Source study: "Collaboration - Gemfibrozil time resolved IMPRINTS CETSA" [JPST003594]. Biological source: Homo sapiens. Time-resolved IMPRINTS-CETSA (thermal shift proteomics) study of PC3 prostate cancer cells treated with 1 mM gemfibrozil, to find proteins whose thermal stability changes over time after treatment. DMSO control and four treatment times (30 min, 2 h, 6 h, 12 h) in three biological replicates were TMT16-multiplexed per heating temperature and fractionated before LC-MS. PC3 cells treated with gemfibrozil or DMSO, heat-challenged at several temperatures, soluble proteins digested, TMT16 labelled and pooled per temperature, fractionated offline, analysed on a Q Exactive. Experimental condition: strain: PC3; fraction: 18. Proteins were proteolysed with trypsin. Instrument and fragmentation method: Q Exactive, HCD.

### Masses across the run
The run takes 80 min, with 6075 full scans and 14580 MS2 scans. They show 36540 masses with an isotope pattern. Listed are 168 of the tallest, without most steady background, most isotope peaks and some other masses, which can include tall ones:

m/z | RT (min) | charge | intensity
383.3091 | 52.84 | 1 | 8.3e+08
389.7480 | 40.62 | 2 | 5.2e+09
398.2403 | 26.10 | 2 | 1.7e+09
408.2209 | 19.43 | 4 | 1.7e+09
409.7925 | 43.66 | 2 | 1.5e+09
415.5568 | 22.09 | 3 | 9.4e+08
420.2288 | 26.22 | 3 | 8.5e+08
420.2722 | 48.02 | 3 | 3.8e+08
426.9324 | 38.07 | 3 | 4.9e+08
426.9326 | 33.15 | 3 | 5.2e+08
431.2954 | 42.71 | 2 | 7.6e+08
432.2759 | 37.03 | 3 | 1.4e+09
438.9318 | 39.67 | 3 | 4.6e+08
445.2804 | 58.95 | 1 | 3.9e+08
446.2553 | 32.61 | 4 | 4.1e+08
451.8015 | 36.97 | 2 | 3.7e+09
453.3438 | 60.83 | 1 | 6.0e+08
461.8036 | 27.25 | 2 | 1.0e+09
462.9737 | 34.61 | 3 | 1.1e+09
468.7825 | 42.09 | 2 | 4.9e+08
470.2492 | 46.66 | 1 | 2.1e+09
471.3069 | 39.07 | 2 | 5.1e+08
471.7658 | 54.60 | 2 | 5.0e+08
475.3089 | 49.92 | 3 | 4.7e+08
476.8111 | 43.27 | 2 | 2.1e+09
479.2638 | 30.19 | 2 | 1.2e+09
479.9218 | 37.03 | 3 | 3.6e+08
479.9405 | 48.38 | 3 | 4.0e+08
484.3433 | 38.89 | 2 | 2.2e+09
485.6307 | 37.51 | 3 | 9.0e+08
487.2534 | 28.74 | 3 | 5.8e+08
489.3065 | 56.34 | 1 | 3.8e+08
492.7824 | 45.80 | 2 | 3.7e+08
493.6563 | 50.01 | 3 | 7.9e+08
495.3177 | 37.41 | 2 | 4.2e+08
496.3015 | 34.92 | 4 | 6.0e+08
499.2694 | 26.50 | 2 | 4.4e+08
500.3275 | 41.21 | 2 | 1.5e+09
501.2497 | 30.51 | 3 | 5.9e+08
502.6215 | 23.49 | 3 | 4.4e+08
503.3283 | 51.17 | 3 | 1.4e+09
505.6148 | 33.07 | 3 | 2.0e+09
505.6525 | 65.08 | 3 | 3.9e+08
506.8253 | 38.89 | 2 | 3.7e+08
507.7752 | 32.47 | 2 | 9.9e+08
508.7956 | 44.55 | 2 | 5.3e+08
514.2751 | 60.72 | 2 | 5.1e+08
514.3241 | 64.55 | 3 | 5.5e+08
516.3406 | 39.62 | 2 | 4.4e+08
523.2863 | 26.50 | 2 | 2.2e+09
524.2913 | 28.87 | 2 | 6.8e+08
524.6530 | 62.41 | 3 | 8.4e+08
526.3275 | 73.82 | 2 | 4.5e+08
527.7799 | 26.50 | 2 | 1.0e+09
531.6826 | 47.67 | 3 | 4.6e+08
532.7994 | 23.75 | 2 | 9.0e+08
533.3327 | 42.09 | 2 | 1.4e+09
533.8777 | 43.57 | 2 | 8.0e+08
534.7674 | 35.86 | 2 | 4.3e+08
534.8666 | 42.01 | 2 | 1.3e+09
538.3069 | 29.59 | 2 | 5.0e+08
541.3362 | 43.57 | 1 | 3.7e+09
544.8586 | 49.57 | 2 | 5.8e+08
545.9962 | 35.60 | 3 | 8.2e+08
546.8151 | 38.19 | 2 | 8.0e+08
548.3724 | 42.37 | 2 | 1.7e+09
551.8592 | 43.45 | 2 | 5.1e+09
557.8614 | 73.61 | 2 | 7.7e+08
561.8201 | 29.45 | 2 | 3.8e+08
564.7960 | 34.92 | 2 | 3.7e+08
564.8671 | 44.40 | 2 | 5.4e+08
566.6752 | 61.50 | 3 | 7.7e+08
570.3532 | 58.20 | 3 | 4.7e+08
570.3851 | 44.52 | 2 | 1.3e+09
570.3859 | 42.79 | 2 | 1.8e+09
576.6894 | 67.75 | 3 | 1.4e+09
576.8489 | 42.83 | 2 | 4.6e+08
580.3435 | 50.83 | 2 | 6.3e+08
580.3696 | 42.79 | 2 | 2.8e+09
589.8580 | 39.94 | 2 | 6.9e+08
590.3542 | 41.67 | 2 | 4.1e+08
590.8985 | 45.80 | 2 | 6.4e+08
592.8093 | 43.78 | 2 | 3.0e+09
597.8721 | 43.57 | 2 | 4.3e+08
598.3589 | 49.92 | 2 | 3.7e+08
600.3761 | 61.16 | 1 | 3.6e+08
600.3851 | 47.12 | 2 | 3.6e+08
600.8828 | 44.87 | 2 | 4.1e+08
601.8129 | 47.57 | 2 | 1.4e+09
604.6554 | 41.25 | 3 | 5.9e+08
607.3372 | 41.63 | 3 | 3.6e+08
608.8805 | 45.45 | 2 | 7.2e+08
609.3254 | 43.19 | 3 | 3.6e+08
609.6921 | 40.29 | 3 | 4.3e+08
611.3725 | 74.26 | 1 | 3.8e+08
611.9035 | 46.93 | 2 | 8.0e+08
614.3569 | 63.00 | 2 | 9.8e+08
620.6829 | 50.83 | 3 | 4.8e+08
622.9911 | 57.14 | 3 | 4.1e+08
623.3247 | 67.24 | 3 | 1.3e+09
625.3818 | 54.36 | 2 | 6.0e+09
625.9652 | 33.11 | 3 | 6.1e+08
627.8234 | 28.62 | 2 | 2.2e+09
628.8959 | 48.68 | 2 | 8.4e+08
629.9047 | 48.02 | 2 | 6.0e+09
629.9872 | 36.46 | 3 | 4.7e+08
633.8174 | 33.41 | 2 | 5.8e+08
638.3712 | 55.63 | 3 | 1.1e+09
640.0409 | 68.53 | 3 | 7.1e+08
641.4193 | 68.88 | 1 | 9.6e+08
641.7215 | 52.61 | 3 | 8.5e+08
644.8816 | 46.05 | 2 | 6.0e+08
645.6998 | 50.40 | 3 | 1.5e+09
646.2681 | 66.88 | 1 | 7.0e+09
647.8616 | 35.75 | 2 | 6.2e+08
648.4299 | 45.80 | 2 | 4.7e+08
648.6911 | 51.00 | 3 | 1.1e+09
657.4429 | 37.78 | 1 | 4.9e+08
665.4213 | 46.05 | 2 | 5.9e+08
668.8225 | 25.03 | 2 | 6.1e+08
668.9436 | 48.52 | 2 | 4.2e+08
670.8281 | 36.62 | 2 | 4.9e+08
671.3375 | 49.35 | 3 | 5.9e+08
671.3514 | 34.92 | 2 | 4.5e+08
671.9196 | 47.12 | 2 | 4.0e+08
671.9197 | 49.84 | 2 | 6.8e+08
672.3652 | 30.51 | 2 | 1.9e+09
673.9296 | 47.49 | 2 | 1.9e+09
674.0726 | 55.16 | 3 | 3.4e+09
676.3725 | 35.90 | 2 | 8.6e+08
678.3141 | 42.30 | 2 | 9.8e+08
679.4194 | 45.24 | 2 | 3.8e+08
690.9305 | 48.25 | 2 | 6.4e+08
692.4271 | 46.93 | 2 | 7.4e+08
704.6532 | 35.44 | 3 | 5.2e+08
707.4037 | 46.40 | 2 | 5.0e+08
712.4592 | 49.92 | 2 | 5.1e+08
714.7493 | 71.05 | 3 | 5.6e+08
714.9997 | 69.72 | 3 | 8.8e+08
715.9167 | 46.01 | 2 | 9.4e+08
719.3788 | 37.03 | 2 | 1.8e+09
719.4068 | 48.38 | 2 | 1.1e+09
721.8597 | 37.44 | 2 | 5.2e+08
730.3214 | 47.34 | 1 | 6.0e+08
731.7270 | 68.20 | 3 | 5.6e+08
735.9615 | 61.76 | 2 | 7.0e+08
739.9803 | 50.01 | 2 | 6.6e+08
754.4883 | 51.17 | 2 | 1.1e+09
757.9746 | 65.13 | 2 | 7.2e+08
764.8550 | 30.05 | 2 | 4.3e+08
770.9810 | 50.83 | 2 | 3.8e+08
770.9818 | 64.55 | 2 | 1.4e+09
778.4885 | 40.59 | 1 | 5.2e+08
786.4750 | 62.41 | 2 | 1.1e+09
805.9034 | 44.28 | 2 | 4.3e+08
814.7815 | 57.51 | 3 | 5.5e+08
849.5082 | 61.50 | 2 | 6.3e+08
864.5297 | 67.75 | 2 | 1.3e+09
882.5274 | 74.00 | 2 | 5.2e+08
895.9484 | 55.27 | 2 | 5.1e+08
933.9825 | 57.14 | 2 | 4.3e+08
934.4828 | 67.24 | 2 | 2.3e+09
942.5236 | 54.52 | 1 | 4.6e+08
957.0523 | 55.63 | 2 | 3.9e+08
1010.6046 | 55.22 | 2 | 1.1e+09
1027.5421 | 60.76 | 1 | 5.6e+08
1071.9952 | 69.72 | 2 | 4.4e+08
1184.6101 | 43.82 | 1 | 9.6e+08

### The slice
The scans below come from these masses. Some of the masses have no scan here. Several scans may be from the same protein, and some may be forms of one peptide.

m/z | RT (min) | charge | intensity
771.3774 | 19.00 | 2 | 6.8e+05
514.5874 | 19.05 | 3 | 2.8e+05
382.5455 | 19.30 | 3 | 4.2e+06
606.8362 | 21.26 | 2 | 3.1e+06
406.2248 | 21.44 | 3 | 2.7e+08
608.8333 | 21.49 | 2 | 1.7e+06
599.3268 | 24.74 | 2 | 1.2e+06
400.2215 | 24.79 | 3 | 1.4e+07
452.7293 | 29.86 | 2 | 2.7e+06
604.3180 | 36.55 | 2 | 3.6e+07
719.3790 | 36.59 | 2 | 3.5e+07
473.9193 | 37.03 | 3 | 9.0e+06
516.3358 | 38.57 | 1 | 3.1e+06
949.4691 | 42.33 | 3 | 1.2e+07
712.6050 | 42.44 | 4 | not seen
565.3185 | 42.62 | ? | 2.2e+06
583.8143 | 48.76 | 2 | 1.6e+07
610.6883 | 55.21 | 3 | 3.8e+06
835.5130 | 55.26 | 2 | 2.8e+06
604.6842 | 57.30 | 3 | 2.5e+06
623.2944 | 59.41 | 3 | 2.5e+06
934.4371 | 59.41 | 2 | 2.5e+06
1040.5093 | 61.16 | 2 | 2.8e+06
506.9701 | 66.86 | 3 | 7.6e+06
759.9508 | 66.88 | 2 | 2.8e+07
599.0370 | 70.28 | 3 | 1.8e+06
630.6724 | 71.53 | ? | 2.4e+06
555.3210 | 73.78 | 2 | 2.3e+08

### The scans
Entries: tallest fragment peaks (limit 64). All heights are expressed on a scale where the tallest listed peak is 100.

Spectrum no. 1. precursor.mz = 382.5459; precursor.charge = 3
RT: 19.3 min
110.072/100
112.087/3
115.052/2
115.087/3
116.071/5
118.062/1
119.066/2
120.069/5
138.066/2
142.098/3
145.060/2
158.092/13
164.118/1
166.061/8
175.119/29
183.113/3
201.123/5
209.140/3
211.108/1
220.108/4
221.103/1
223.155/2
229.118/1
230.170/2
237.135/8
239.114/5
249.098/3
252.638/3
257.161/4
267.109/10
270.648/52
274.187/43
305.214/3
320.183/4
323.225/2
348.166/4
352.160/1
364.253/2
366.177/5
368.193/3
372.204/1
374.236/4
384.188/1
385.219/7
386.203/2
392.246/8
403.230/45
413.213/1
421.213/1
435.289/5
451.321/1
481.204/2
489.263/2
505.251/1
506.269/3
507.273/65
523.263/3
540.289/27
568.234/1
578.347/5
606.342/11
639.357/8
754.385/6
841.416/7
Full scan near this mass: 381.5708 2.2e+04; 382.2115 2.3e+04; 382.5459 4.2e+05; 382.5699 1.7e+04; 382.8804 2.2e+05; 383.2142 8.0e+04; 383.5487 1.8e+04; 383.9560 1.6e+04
Peak identities: imm H at 110.072, imm R-NH3 at 112.087, y1-NH3 at 158.092, y1 at 175.119, int. EV-CO at 201.123, int. VH-CO at 209.140, int. EV-H2O at 211.108, int. EV at 229.118, int. VH at 237.135, int. HE-CO at 239.114, int. HE-H2O at 249.098, y2-NH3 at 257.161, int. HE at 267.109, y4^2 at 270.648, y2 at 274.187, whole tag at 305.214, y5^2 at 320.183, int. VHE-H2O at 348.166, int. DVH at 352.160, a1 at 364.253, int. VHE at 366.177, b4^2 at 372.204, y3-H2O at 385.219, y3-NH3 at 386.203, b1 at 392.246, y3 at 403.230, int. DVHE at 481.204, b2-H2O at 489.263, b2 at 507.273, y4-NH3 at 523.263, y4 at 540.289, a3 at 578.347, b3 at 606.342, y5 at 639.357, y6 at 754.385
Call: (tmtpro)-SDVHEVR
Probability: 99%
Protein: Pyruvate kinase PKM (PKM, P14618)

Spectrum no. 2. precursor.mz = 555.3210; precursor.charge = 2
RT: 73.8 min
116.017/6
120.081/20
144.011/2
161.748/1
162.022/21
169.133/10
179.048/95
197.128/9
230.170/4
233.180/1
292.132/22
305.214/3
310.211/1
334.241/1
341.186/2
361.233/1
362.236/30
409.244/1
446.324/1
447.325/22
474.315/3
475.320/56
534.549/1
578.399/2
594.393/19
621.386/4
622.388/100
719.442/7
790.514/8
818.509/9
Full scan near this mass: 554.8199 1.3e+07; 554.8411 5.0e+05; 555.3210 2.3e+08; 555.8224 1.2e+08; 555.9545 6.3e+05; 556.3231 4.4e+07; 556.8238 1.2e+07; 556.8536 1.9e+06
Peak identities: imm F at 120.081, int. PV-CO at 169.133, y1 at 179.048, int. PV at 197.128, y2 at 292.132, whole tag at 305.214, int. PVL at 310.211, a1 at 334.241, b1 at 362.236, a2 at 447.325, b2 at 475.320, a3 at 594.393, b3 at 622.388, b4 at 719.442, a5 at 790.514, b5 at 818.509
Call: (tmtpro)-GIFPVLC(cam)
Probability: 99%
Protein: Pyruvate kinase PKM (PKM, P14618)

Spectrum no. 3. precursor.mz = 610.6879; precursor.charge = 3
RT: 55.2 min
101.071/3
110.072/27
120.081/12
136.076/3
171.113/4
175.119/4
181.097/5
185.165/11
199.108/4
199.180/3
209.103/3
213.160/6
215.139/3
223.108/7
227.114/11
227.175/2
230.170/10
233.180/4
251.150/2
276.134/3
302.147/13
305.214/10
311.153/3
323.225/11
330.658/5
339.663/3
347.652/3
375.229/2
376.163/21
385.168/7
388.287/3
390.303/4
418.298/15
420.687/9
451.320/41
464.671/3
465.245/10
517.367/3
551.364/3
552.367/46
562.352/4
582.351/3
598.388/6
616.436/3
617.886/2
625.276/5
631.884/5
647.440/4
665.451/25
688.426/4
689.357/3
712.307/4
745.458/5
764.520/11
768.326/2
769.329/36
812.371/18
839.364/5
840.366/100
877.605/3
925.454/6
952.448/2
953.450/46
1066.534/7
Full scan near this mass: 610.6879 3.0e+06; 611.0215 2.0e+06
Peak identities: int. IV-CO at 185.165, int. II-CO at 199.180, int. IV at 213.160, int. LT at 215.139, int. II at 227.175, whole tag at 305.214, y1 at 451.320, b1 at 465.245, y8-NH3^2 at 551.364, y2 at 552.367, b2 at 625.276, y3-H2O at 647.440, y3 at 665.451, b3 at 712.307, y4 at 764.520, b4 at 769.329, a5 at 812.371, b5 at 840.366, y5 at 877.605, a6 at 925.454, b6 at 953.450, b7 at 1066.534
Call: (tmtpro)-C(cam)C(cam)SGAIIVLTK(tmtpro)
Probability: 99%
Protein: Pyruvate kinase PKM (PKM, P14618)

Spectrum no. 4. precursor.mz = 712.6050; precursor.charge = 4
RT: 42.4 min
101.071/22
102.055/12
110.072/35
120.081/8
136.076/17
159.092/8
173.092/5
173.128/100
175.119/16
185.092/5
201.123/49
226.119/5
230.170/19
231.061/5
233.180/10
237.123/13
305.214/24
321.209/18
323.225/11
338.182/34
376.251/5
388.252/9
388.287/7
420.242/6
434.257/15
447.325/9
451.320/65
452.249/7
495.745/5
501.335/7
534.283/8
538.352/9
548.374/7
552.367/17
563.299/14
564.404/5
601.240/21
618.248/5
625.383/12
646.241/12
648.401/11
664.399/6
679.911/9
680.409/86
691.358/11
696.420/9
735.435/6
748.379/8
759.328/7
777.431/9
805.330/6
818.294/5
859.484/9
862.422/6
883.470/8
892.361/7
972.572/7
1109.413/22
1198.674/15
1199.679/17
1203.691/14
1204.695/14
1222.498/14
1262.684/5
Peak identities: imm Q at 101.071, imm E at 102.055, whole tag at 305.214, b1 at 434.257, y1 at 451.320, y2 at 552.367, b2 at 563.299, b3 at 691.358, b4 at 748.379, b5 at 862.422, y5 at 883.470
Call: (tmtpro)-EEQGNQTAELQGM(ox)NIDSETK(tmtpro) selected as M+1
Probability: 90%
Protein: Pannexin-1 (PANX1, Q96RD7)

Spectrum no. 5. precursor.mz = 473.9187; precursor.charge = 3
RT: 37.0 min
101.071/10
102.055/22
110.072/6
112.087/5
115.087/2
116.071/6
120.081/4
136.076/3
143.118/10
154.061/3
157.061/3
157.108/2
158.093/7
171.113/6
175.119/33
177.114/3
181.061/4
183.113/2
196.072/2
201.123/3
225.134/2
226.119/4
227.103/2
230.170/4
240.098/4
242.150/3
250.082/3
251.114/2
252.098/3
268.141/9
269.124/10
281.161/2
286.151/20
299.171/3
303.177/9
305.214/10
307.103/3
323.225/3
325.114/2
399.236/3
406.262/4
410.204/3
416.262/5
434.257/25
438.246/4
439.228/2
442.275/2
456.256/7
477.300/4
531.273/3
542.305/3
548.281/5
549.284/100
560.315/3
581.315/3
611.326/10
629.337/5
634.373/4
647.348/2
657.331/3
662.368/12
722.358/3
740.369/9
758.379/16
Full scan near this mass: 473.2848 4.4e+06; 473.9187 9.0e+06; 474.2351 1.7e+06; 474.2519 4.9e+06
Peak identities: imm Q at 101.071, imm E at 102.055, imm R-NH3 at 112.087, int. GL-CO at 143.118, int. S(-h2o)S at 157.061, y1-H2O at 157.108, y1-NH3 at 158.093, int. GL at 171.113, y1 at 175.119, int. LQ at 242.150, y2-NH3 at 286.151, int. GLQ at 299.171, y2 at 303.177, whole tag at 305.214, y3-NH3 at 399.236, a1 at 406.262, y3 at 416.262, b1 at 434.257, y4-NH3 at 456.256, b2-H2O at 531.273, y5-H2O at 542.305, b2 at 549.284, y5 at 560.315, y6-H2O at 611.326, y6 at 629.337, a3 at 634.373, b3 at 662.368, y7-H2O at 740.369, y7 at 758.379
Call: (tmtpro)-EDLES(-h2o)SGLQR
Probability: 75%
Alternatives: (tmtpro)-EDLESS(-h2o)GLQR 15%; none of these 10%
The doubt is over which residue is modified.
Protein: Jupiter microtubule associated homolog 1 (JPT1, Q9UK76)

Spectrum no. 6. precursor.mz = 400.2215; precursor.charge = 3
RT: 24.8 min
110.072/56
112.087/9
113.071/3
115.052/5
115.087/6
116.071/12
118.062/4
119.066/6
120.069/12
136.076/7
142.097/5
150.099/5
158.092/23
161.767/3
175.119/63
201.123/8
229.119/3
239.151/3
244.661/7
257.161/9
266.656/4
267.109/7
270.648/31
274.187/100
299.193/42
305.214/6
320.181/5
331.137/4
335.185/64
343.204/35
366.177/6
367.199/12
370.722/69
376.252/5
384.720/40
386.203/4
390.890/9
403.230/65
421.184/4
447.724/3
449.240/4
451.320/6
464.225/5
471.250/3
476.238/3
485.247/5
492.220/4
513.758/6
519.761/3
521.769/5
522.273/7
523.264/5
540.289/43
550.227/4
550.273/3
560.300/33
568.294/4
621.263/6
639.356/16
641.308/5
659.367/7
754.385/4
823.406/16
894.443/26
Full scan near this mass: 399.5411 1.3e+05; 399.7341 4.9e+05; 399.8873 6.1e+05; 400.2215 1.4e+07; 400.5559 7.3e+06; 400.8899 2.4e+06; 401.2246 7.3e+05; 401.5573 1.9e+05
Against scan 1, the neutral mass is about 53.03 Da heavier. Shared peaks include that scan's y1, y2, y3, y4, y4^2, y5, y5^2 and y6. Shifted by that mass: that scan's b2 to 560.300 (b3 here), b3 to 659.367 (b4 here).
Peak identities: imm H at 110.072, imm R-NH3 at 112.087, y1-NH3 at 158.092, y1 at 175.119, int. EV-CO at 201.123, int. EV at 229.119, y2-NH3 at 257.161, int. HE at 267.109, y4^2 at 270.648, y2 at 274.187, whole tag at 305.214, y5^2 at 320.181, int. VHE at 366.177, b1 at 376.252, y3-NH3 at 386.203, y3 at 403.230, int. S(-h2o)DVH at 421.184, y4-H2O at 522.273, y4-NH3 at 523.264, y4 at 540.289, b3 at 560.300, y5 at 639.356, b4 at 659.367, y6 at 754.385, y7 at 823.406
Call: (tmtpro)-AS(-h2o)DVHEVR
Probability: 85%
Alternatives: none of these 15%
Protein: Pyruvate kinase PKM (PKM, P14618)

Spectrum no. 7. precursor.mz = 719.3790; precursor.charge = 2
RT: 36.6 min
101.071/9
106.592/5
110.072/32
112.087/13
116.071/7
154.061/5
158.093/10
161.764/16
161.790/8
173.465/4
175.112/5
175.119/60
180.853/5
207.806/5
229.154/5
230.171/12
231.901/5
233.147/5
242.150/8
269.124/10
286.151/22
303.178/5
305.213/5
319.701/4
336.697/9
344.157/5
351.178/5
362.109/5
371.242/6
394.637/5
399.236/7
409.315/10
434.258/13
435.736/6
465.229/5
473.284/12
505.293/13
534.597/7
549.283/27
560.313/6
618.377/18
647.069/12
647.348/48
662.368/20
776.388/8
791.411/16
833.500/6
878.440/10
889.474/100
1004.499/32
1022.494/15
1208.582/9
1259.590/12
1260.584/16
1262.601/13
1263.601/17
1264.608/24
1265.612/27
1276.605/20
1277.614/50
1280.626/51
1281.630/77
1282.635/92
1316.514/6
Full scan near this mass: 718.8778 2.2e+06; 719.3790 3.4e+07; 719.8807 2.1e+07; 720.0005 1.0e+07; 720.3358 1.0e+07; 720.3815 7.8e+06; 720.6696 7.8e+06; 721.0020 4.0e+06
Peak identities: imm Q at 101.071, imm R-NH3 at 112.087, y1-NH3 at 158.093, y1 at 175.119, y2-NH3 at 286.151, y2 at 303.178, whole tag at 305.213, y3-NH3 at 399.236, b1 at 434.258, y4 at 473.284, b2 at 549.283, y5 at 560.313, y6 at 647.348, b3 at 662.368, y7 at 776.388, b4 at 791.411, b5 at 878.440, y8 at 889.474, y9 at 1004.499, b7 at 1022.494
Call: (tmtpro)-EDLESSGLQR
Probability: 99%
Protein: Jupiter microtubule associated homolog 1 (JPT1, Q9UK76)

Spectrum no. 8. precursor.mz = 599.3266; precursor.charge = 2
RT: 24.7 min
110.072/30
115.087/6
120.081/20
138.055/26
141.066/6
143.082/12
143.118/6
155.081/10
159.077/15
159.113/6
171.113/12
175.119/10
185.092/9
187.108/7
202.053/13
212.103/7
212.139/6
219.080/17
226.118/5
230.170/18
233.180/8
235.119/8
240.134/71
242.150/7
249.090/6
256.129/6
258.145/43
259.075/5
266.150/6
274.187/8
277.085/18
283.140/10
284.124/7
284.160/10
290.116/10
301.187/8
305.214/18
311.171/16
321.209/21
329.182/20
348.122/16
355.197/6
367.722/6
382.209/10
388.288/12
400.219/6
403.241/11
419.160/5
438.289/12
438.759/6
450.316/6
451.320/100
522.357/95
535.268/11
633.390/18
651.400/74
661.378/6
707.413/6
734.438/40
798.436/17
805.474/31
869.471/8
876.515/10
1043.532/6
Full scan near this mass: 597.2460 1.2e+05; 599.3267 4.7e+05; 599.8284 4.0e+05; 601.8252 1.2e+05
Peak identities: int. AA-CO at 115.087, b2-H2O at 141.066, int. AA at 143.082, int. VA-CO at 143.118, b2 at 159.077, int. SV-CO at 159.113, int. VA at 171.113, int. SV at 187.108, int. AM(ox) at 219.080, b3-H2O at 240.134, int. VAA at 242.150, int. M(ox)E-CO at 249.090, b3 at 258.145, int. M(ox)E-H2O at 259.075, int. M(ox)E at 277.085, int. AAM(ox) at 290.116, a4 at 301.187, whole tag at 305.214, b4-H2O at 311.171, b4 at 329.182, int. AM(ox)E at 348.122, b5-H2O at 382.209, b5 at 400.219, int. AAM(ox)E at 419.160, y1 at 451.320, y2 at 522.357, y3-H2O at 633.390, y3 at 651.400, y4-CH4SO at 734.438, y4 at 798.436, y5-CH4SO at 805.474, y5 at 869.471, y6-CH4SO at 876.515
Call: ASVAAM(ox)EAK(tmtpro)
Probability: 99%
Protein: TP53-binding protein 1 (TP53BP1, Q12888)

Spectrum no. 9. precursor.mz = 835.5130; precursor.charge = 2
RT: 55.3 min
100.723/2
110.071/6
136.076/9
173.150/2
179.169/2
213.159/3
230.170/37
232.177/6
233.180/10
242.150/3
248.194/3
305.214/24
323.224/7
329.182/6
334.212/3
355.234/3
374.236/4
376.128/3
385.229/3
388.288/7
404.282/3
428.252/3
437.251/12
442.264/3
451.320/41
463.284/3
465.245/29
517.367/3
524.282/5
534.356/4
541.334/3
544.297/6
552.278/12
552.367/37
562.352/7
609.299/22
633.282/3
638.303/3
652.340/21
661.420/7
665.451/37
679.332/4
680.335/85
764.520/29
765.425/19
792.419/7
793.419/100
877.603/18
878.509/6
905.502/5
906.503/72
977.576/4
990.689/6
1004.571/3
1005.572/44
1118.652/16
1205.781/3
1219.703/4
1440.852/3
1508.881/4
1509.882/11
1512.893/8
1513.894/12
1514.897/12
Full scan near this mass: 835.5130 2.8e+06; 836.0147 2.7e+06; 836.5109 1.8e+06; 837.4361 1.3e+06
Compared with scan 3, the neutral mass is about 160.03 Da lighter. The peaks in common include that scan's b1, y1, y2, y3, y4 and y5. Moved by the same mass: that scan's b3 to 552.278 (b2 here), b4 to 609.299 (b3 here), b5 to 680.335 (b4 here), b6 to 793.419 (b5 here), b7 to 906.503 (b6 here).
Peak identities: int. IV at 213.159, int. GAI at 242.150, whole tag at 305.214, int. SGAI at 329.182, int. GAII at 355.234, a1 at 437.251, y1 at 451.320, b1 at 465.245, a2 at 524.282, y2-H2O at 534.356, b2 at 552.278, y2 at 552.367, b3 at 609.299, a4 at 652.340, y3 at 665.451, b4 at 680.335, y4 at 764.520, a5 at 765.425, b5 at 793.419, y5 at 877.603, a6 at 878.509, b6 at 906.503, a7 at 977.576, y6 at 990.689, b7 at 1005.572, b8 at 1118.652, y9 at 1205.781, b9 at 1219.703
Call: (tmtpro)-C(cam)SGAIIVLTK(tmtpro)
Probability: 99%
Protein: Pyruvate kinase PKM (PKM, P14618)

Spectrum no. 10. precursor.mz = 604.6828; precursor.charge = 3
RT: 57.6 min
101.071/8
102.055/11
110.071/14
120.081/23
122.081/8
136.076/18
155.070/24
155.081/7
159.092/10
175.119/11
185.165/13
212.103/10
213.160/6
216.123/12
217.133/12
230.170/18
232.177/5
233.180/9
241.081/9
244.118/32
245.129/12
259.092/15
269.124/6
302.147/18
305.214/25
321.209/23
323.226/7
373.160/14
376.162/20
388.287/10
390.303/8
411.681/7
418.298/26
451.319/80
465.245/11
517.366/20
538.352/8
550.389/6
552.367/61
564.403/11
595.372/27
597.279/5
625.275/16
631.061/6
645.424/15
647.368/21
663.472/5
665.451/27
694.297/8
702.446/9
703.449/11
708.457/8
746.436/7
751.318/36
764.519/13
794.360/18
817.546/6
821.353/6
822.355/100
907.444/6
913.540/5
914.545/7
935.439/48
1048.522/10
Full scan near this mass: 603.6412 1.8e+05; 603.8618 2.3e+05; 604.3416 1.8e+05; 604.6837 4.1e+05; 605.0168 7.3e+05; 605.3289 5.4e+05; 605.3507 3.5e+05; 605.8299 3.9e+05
Against scan 3, this peptide measures about 18.02 Da lighter. The peaks in common include that scan's b1, b2, y1, y2, y3 and y4. Moved by the same mass: that scan's b3 to 694.297, b4 to 751.318, b5 to 822.355, b6 to 935.439, b7 to 1048.522.
Peak identities: whole tag at 305.214, y1 at 451.319, b1 at 465.245, y2 at 552.367, a2 at 597.279, b2 at 625.275, y3 at 665.451, b3 at 694.297, b4 at 751.318, y4 at 764.519, a5 at 794.360, b5 at 822.355, a6 at 907.444, b6 at 935.439, b7 at 1048.522
Call: (tmtpro)-C(cam)C(cam)S(-h2o)GAIIVLTK(tmtpro)
Probability: 90%
Protein: Pyruvate kinase PKM (PKM, P14618)

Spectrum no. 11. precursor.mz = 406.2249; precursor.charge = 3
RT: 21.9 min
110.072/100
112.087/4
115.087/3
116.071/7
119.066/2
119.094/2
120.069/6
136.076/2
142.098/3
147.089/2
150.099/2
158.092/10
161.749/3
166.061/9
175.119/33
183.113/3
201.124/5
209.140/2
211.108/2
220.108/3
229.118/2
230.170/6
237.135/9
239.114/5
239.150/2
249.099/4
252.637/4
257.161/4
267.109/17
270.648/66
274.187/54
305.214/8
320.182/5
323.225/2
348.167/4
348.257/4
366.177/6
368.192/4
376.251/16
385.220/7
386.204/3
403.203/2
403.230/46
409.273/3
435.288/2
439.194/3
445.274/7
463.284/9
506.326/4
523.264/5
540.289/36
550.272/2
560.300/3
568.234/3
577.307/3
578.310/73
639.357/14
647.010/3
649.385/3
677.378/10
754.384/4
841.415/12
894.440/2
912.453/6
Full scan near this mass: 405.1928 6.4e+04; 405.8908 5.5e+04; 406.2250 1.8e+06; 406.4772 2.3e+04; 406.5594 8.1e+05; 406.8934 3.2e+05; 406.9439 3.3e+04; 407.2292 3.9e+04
Relative to scan 6, the neutral mass is about 18.01 Da heavier. Recurring here: scan 6's y1, y2, y3, y4, y4^2, y5, y5^2 and y6. Moved by the same mass: scan 6's b3 to 578.310, b4 to 677.378, y7 to 841.415.
Peak identities: imm H at 110.072, imm R-NH3 at 112.087, y1-NH3 at 158.092, y1 at 175.119, int. EV-CO at 201.124, int. VH-CO at 209.140, int. EV-H2O at 211.108, int. EV at 229.118, int. VH at 237.135, int. HE-CO at 239.114, int. HE-H2O at 249.099, y2-NH3 at 257.161, int. HE at 267.109, y4^2 at 270.648, y2 at 274.187, whole tag at 305.214, y5^2 at 320.182, int. VHE-H2O at 348.167, a1 at 348.257, int. VHE at 366.177, b1 at 376.251, y3-H2O at 385.220, y3-NH3 at 386.204, y3 at 403.230, a2 at 435.288, int. SDVH at 439.194, b2-H2O at 445.274, b2 at 463.284, y4-NH3 at 523.264, y4 at 540.289, b3-H2O at 560.300, b3 at 578.310, y5 at 639.357, a4 at 649.385, b4 at 677.378, y6 at 754.384, y7 at 841.415
Call: (tmtpro)-ASDVHEVR
Probability: 99%
Protein: Pyruvate kinase PKM (PKM, P14618)

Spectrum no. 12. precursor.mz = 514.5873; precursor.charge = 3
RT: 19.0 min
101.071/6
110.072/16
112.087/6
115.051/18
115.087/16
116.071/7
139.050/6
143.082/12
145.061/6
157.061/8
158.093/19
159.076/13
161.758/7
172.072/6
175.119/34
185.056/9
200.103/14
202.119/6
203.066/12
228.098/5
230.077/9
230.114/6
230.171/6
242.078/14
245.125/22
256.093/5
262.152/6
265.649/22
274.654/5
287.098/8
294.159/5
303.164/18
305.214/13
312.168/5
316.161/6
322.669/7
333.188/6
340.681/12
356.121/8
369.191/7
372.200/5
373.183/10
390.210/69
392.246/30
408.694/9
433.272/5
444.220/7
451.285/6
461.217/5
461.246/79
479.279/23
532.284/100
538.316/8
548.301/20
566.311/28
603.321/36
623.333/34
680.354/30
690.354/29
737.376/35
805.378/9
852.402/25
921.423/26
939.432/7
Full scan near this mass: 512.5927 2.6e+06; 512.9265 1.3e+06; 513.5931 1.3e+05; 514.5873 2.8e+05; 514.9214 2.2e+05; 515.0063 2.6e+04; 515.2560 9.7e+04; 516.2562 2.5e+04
Peak identities: imm R-NH3 at 112.087, int. GG at 115.051, int. AA-CO at 115.087, int. AA at 143.082, int. SG at 145.061, y1-NH3 at 158.093, int. SA at 159.076, int. GGG at 172.072, y1 at 175.119, int. DS-H2O at 185.056, int. AAG at 200.103, int. DS at 203.066, int. GGD at 230.077, int. SAA at 230.114, y2-NH3 at 245.125, y2 at 262.152, int. GGGD at 287.098, whole tag at 305.214, y3-NH3 at 316.161, y3 at 333.188, y4-H2O at 372.200, y4-NH3 at 373.183, y4 at 390.210, b1 at 392.246, y5-NH3 at 444.220, a2 at 451.285, y5 at 461.246, b2 at 479.279, y6 at 532.284, a3 at 538.316, b3-H2O at 548.301, b3 at 566.311, y7 at 603.321, b4 at 623.333, b5 at 680.354, y8 at 690.354, b6 at 737.376, y9 at 805.378, b7 at 852.402, b8-H2O at 921.423, b8 at 939.432
Call: (tmtpro)-SSSGGGDSAAAGASR
Probability: 99%
Protein: Glycine dehydrogenase (decarboxylating), mitochondrial (GLDC, P23378)

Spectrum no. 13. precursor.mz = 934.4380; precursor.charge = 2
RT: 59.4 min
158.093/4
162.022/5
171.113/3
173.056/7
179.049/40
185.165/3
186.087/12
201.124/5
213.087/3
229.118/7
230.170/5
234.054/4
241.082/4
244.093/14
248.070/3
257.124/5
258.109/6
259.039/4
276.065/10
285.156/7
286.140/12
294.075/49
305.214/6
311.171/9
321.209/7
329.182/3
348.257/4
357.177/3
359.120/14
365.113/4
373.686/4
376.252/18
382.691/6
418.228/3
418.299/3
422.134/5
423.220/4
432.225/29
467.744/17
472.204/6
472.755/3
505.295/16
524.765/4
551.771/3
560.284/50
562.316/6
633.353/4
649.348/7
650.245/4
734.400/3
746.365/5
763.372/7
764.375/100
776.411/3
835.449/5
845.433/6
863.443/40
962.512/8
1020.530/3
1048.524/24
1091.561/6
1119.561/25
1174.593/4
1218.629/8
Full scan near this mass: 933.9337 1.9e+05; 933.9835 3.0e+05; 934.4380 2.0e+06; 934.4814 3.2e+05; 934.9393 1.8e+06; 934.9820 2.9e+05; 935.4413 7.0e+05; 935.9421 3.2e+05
Peak identities: int. AN-CO at 158.093, int. VA at 171.113, int. DG at 173.056, y1 at 179.049, int. AN at 186.087, int. LD-CO at 201.124, int. LD at 229.118, int. DGA at 244.093, int. ANA at 257.124, y2-H2O at 276.065, int. VAN at 285.156, int. DVA at 286.140, y2 at 294.075, whole tag at 305.214, a1 at 348.257, int. LDGA at 357.177, int. DGAD at 359.120, y3 at 365.113, b1 at 376.252, y4 at 422.134, b2 at 505.295, b3 at 562.316, b4 at 649.348, y6 at 650.245, b5-H2O at 746.365, b5 at 764.375, a6 at 835.449, b6-H2O at 845.433, b6 at 863.443, a8 at 1020.530, b8 at 1048.524, a9 at 1091.561, b9 at 1119.561, b10 at 1218.629
Call: (tmtpro)-AEGSDVANAVLDGADC(cam)
Probability: 99%
Protein: Pyruvate kinase PKM (PKM, P14618)

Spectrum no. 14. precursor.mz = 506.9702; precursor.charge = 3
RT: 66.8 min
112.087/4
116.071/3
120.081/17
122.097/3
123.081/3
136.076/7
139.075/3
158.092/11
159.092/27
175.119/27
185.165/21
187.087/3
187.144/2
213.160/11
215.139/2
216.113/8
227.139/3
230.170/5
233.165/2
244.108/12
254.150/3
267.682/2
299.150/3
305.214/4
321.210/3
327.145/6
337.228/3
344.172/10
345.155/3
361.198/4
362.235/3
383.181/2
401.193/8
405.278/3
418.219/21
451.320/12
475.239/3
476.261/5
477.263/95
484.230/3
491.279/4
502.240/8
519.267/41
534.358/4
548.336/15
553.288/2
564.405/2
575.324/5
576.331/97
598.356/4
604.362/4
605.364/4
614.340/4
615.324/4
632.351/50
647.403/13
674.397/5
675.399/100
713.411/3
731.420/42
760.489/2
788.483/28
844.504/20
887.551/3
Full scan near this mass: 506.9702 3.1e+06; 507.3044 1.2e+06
Peak identities: imm R-NH3 at 112.087, y1-NH3 at 158.092, imm W at 159.092, y1 at 175.119, int. VI-CO at 185.165, int. LT-CO at 187.144, int. VI at 213.160, int. LT at 215.139, int. GW-CO at 216.113, int. GW at 244.108, whole tag at 305.214, int. TGW-H2O at 327.145, y2-NH3 at 344.172, int. TGW at 345.155, y2 at 361.198, b1 at 362.235, y3-NH3 at 401.193, y3 at 418.219, b2 at 477.263, y4-NH3 at 502.240, y4 at 519.267, a3 at 548.336, b3 at 576.331, y5-H2O at 614.340, y5-NH3 at 615.324, y5 at 632.351, a4 at 647.403, b4 at 675.399, y6-H2O at 713.411, y6 at 731.420, a5 at 760.489, b5 at 788.483, y7 at 844.504, b6 at 887.551
Call: (tmtpro)-GDVVIVLTGWR
Probability: 99%
Protein: Pyruvate kinase PKM (PKM, P14618)

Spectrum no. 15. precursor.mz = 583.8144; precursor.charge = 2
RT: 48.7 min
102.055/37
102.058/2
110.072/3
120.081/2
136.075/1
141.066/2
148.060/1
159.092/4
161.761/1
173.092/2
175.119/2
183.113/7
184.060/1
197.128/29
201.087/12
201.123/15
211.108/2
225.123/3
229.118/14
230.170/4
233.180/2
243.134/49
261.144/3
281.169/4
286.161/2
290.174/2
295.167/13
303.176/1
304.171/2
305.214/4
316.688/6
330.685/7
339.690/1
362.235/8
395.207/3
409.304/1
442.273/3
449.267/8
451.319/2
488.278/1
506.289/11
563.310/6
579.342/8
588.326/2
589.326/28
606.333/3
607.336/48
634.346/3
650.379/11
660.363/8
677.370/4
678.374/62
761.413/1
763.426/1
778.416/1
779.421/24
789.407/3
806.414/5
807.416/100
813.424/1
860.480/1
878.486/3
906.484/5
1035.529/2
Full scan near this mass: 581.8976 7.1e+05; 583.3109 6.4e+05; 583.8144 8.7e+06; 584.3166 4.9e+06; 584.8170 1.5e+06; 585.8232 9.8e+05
Peak identities: imm E at 102.055, int. TA at 173.092, int. AE at 201.087, int. EV-CO at 201.123, int. EV-H2O at 211.108, int. EV at 229.118, y2-H2O at 243.134, y2 at 261.144, whole tag at 305.214, b1 at 362.235, b2 at 449.267, b3-H2O at 488.278, b3 at 506.289, a4 at 579.342, b4-H2O at 589.326, b4 at 607.336, a5 at 650.379, b5-H2O at 660.363, b5 at 678.374, a6 at 779.421, b6-H2O at 789.407, b6 at 807.416, a7 at 878.486, b7 at 906.484, b8 at 1035.529
Call: (tmtpro)-GSGTAEVEL
Probability: 99%
Protein: Pyruvate kinase PKM (PKM, P14618)

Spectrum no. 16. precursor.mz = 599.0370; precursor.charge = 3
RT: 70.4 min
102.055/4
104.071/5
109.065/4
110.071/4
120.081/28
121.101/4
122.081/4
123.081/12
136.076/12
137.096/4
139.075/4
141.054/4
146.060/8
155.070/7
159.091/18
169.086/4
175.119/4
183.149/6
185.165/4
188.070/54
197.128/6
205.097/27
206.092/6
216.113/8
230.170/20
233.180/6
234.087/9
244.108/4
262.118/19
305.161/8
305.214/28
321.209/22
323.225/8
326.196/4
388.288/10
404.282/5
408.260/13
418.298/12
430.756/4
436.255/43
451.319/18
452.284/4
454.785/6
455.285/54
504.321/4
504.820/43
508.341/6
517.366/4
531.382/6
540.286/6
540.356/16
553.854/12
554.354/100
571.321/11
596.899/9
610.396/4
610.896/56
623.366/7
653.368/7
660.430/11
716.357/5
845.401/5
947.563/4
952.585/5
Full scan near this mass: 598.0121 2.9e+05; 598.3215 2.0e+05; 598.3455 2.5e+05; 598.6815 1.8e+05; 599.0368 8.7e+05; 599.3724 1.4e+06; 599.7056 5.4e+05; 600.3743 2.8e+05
Peak identities: imm W at 159.091, y1 at 205.097, y2-H2O at 244.108, y2 at 262.118, whole tag at 305.214, b3^2 at 455.285, b4^2 at 504.820, b5^2 at 554.354, b6^2 at 610.896, b7^2 at 660.430
Call: (tmtpro)-K(tmtpro)GDVVIVLTGW
Probability: 99%
Protein: Pyruvate kinase PKM (PKM, P14618)

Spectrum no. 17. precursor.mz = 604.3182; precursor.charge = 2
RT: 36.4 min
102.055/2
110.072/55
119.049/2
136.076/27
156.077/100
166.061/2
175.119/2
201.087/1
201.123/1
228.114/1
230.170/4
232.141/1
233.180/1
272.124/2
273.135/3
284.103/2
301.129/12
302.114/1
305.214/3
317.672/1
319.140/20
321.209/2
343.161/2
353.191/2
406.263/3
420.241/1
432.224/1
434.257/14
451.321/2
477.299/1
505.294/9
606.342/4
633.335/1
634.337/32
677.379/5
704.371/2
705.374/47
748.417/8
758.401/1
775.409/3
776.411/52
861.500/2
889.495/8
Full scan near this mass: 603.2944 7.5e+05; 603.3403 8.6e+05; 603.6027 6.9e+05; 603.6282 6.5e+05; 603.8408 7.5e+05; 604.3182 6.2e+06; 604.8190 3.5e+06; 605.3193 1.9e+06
Peak identities: imm E at 102.055, imm H at 110.072, imm Y at 136.076, y1 at 156.077, int. AE at 201.087, int. AEA at 272.124, y2-H2O at 301.129, whole tag at 305.214, y2 at 319.140, int. AEAA at 343.161, a1 at 406.263, y3 at 432.224, b1 at 434.257, a2 at 477.299, b2 at 505.294, a3 at 606.342, b3 at 634.337, a4 at 677.379, b4 at 705.374, a5 at 748.417, b5-H2O at 758.401, b5 at 776.411, a6 at 861.500, b6 at 889.495
Call: (tmtpro)-EAEAAIYH
Probability: 99%
Protein: Pyruvate kinase PKM (PKM, P14618)

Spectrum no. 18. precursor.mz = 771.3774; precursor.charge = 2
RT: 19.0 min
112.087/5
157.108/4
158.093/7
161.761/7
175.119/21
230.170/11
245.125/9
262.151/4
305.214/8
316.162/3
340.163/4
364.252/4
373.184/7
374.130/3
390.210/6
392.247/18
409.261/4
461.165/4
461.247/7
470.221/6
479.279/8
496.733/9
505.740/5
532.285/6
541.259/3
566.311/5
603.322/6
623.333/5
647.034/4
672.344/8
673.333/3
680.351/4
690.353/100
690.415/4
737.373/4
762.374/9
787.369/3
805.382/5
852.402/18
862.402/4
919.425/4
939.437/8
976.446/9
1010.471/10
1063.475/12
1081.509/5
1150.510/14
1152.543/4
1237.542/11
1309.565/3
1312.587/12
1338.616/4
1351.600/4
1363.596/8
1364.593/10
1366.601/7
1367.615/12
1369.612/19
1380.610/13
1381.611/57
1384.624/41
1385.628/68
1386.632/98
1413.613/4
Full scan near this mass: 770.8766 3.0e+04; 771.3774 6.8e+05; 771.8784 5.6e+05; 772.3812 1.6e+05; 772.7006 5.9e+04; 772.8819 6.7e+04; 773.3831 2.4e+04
Same neutral mass as scan 12, at another charge and at about the same time. Recurring here: scan 12's y1, y2, y4, y5, y6, y7, y8 and y9.
Peak identities: imm R-NH3 at 112.087, y1-H2O at 157.108, y1-NH3 at 158.093, y1 at 175.119, y2-NH3 at 245.125, y2 at 262.151, whole tag at 305.214, y3-NH3 at 316.162, a1 at 364.252, y4-NH3 at 373.184, y4 at 390.210, b1 at 392.247, y5 at 461.247, b2 at 479.279, y6 at 532.285, b3 at 566.311, y7 at 603.322, b4 at 623.333, y8-H2O at 672.344, y8-NH3 at 673.333, b5 at 680.351, y8 at 690.353, b6 at 737.373, precursor-H2O^2 at 762.374, y9-H2O at 787.369, y9 at 805.382, b7 at 852.402, y10 at 862.402, y11 at 919.425, b8 at 939.437, y12 at 976.446, b9 at 1010.471, y13 at 1063.475, b10 at 1081.509, y14 at 1150.510, b11 at 1152.543
Call: (tmtpro)-SSSGGGDSAAAGASR
Probability: 99%
Protein: Glycine dehydrogenase (decarboxylating), mitochondrial (GLDC, P23378)

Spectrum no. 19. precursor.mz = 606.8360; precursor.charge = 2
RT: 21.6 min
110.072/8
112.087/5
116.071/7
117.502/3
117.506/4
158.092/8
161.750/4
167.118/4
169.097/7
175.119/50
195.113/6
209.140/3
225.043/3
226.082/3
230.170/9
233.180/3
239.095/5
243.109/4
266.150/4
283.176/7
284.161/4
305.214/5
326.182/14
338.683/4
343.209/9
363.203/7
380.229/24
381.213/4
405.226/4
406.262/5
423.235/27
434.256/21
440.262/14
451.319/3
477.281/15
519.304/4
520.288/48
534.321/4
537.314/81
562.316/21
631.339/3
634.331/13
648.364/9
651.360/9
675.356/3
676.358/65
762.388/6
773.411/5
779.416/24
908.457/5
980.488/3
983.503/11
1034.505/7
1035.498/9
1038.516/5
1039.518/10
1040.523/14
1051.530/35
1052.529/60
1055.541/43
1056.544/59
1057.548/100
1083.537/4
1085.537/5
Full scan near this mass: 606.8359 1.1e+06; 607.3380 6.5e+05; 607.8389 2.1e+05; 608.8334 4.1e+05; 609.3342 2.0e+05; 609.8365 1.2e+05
Peak identities: imm R-NH3 at 112.087, y1-NH3 at 158.092, int. PP-CO at 167.118, int. PA at 169.097, y1 at 175.119, int. PP at 195.113, int. QN at 243.109, int. PPA at 266.150, whole tag at 305.214, y6^2 at 326.182, y3 at 343.209, int. PPPA at 363.203, a1 at 406.262, y4-NH3 at 423.235, b1 at 434.256, y4 at 440.262, y5-NH3 at 520.288, a2 at 534.321, y5 at 537.314, b2 at 562.316, y6-NH3 at 634.331, a3 at 648.364, y6 at 651.360, b3 at 676.358, y7-NH3 at 762.388, b4 at 773.411, y7 at 779.416
Call: (tmtpro)-EQNPPPAR
Probability: 99%
Protein: TP53-binding protein 1 (TP53BP1, Q12888)

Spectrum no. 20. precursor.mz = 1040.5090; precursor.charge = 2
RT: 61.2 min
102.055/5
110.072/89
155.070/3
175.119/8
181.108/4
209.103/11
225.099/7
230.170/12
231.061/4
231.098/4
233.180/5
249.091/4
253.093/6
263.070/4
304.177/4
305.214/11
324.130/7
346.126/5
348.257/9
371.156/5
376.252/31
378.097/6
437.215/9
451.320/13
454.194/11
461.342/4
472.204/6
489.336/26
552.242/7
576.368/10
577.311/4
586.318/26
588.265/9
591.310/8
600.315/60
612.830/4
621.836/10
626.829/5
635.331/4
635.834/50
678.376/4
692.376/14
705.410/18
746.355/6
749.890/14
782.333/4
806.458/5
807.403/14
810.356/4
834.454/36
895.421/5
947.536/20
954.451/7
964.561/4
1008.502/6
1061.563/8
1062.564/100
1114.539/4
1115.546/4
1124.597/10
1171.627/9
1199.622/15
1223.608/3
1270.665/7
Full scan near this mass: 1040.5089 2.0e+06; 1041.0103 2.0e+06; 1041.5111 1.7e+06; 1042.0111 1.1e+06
Peak identities: imm E at 102.055, imm H at 110.072, int. HA-CO at 181.108, int. HA at 209.103, int. DH-CO at 225.099, int. N(deam)D at 231.061, int. M(ox)T at 249.091, int. DH at 253.093, int. DM(ox) at 263.070, whole tag at 305.214, int. DHA at 324.130, int. SEE at 346.126, a1 at 348.257, b1 at 376.252, int. N(deam)DM(ox) at 378.097, int. LDHA at 437.215, a2 at 461.342, b2 at 489.336, b3 at 576.368, b8-H2O^2 at 591.310, b8^2 at 600.315, b9-H2O^2 at 626.829, b9^2 at 635.834, b10^2 at 692.376, b4 at 705.410, y7-CH4SO at 746.355, b11^2 at 749.890, a5 at 806.458, b12^2 at 807.403, y7 at 810.356, b5 at 834.454, b6 at 947.536, y9-CH4SO at 954.451, precursor-CH4SO^2 at 1008.502, b7 at 1062.564, a8 at 1171.627, b8 at 1199.622, b9 at 1270.665
Call: (tmtpro)-AISEELDHALN(deam)DM(ox)TSI
Probability: 99%
Protein: Tropomyosin alpha-3 chain (TPM3, P06753) (or a close relative)

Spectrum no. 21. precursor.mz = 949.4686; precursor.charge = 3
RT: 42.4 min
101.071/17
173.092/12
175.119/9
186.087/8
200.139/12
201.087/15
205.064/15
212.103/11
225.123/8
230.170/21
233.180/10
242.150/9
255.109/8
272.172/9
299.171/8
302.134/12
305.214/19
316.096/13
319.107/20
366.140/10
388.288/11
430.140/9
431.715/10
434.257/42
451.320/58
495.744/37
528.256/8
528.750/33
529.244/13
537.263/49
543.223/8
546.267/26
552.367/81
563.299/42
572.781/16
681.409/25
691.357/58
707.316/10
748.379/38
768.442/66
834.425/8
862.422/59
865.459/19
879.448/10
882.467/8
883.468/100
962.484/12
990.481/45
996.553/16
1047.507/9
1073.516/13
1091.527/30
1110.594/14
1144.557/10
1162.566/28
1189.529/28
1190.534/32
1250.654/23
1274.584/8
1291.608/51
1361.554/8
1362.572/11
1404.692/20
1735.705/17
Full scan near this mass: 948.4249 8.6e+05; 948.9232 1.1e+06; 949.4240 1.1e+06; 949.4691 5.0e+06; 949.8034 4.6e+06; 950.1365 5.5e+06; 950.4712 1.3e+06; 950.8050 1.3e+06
Peak identities: imm Q at 101.071, int. TA at 173.092, int. QG at 186.087, int. AE at 201.087, int. GM(ox) at 205.064, int. LQ at 242.150, int. LQG at 299.171, int. TAE at 302.134, whole tag at 305.214, int. GM(ox)N at 319.107, b1 at 434.257, y1 at 451.320, y2 at 552.367, b2 at 563.299, y3 at 681.409, b3 at 691.357, b4 at 748.379, y4 at 768.442, a5 at 834.425, b5 at 862.422, y5-H2O at 865.459, y5 at 883.468, a6 at 962.484, b6 at 990.481, y6 at 996.553, b7-H2O at 1073.516, b7 at 1091.527, y7 at 1110.594, b8-H2O at 1144.557, b8 at 1162.566, y9-CH4SO at 1250.654, b9-NH3 at 1274.584, b9 at 1291.608, b10 at 1404.692
Call: (tmtpro)-EEQGNQTAELQGM(ox)NIDSETK(tmtpro)
Probability: 99%
Protein: Pannexin-1 (PANX1, Q96RD7)

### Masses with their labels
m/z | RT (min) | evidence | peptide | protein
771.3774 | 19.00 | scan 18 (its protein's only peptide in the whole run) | (tmtpro)-SSSGGGDSAAAGASR | GLDC (rests on one peptide)
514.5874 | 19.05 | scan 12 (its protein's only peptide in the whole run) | (tmtpro)-SSSGGGDSAAAGASR | GLDC (rests on one peptide)
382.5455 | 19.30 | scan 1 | (tmtpro)-SDVHEVR | PKM
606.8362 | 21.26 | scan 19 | (tmtpro)-EQNPPPAR | TP53BP1
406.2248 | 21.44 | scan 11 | (tmtpro)-ASDVHEVR | PKM
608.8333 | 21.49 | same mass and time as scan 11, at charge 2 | (tmtpro)-ASDVHEVR | PKM
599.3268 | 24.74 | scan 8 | ASVAAM(ox)EAK(tmtpro) | TP53BP1
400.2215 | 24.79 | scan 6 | (tmtpro)-AS(-h2o)DVHEVR | PKM
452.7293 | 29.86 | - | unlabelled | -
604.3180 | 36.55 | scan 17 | (tmtpro)-EAEAAIYH | PKM
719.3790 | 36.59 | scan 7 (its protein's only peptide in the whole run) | (tmtpro)-EDLESSGLQR | JPT1 (rests on one peptide)
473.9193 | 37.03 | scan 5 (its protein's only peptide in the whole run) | (tmtpro)-EDLES(-h2o)SGLQR (site uncertain) | JPT1 (rests on one peptide)
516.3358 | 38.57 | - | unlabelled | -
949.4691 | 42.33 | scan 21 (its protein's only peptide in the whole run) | (tmtpro)-EEQGNQTAELQGM(ox)NIDSETK(tmtpro) | PANX1 (rests on one peptide)
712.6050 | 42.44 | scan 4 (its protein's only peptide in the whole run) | (tmtpro)-EEQGNQTAELQGM(ox)NIDSETK(tmtpro) selected as M+1 | PANX1 (rests on one peptide)
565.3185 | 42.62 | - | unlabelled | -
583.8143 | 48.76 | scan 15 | (tmtpro)-GSGTAEVEL | PKM
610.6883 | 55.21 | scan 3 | (tmtpro)-C(cam)C(cam)SGAIIVLTK(tmtpro) | PKM
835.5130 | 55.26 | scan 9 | (tmtpro)-C(cam)SGAIIVLTK(tmtpro) | PKM
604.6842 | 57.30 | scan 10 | (tmtpro)-C(cam)C(cam)S(-h2o)GAIIVLTK(tmtpro) | PKM
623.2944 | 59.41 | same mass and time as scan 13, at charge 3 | (tmtpro)-AEGSDVANAVLDGADC(cam) | PKM
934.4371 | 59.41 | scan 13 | (tmtpro)-AEGSDVANAVLDGADC(cam) | PKM
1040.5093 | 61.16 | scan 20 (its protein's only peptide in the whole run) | (tmtpro)-AISEELDHALN(deam)DM(ox)TSI | TPM3 (or a close relative) (rests on one peptide)
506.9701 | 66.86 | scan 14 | (tmtpro)-GDVVIVLTGWR | PKM
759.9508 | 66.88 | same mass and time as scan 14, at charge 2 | (tmtpro)-GDVVIVLTGWR | PKM
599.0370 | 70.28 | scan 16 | (tmtpro)-K(tmtpro)GDVVIVLTGW | PKM
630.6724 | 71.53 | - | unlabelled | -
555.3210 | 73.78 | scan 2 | (tmtpro)-GIFPVLC(cam) | PKM

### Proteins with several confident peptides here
- Scans 1, 2, 3, 6, 9, 10, 11, 13, 14, 15, 16 and 17: 10 peptides of Pyruvate kinase PKM (PKM, P14618). These scans cover residues 126-134, 248-255, 343-358, 384-391, 423-433, 468-474 and 505-516 of its 531 residues.
- Scans 8 and 19: 2 peptides of TP53-binding protein 1 (TP53BP1, Q12888). These scans cover residues 251-258 and 268-276 of its 1972 residues.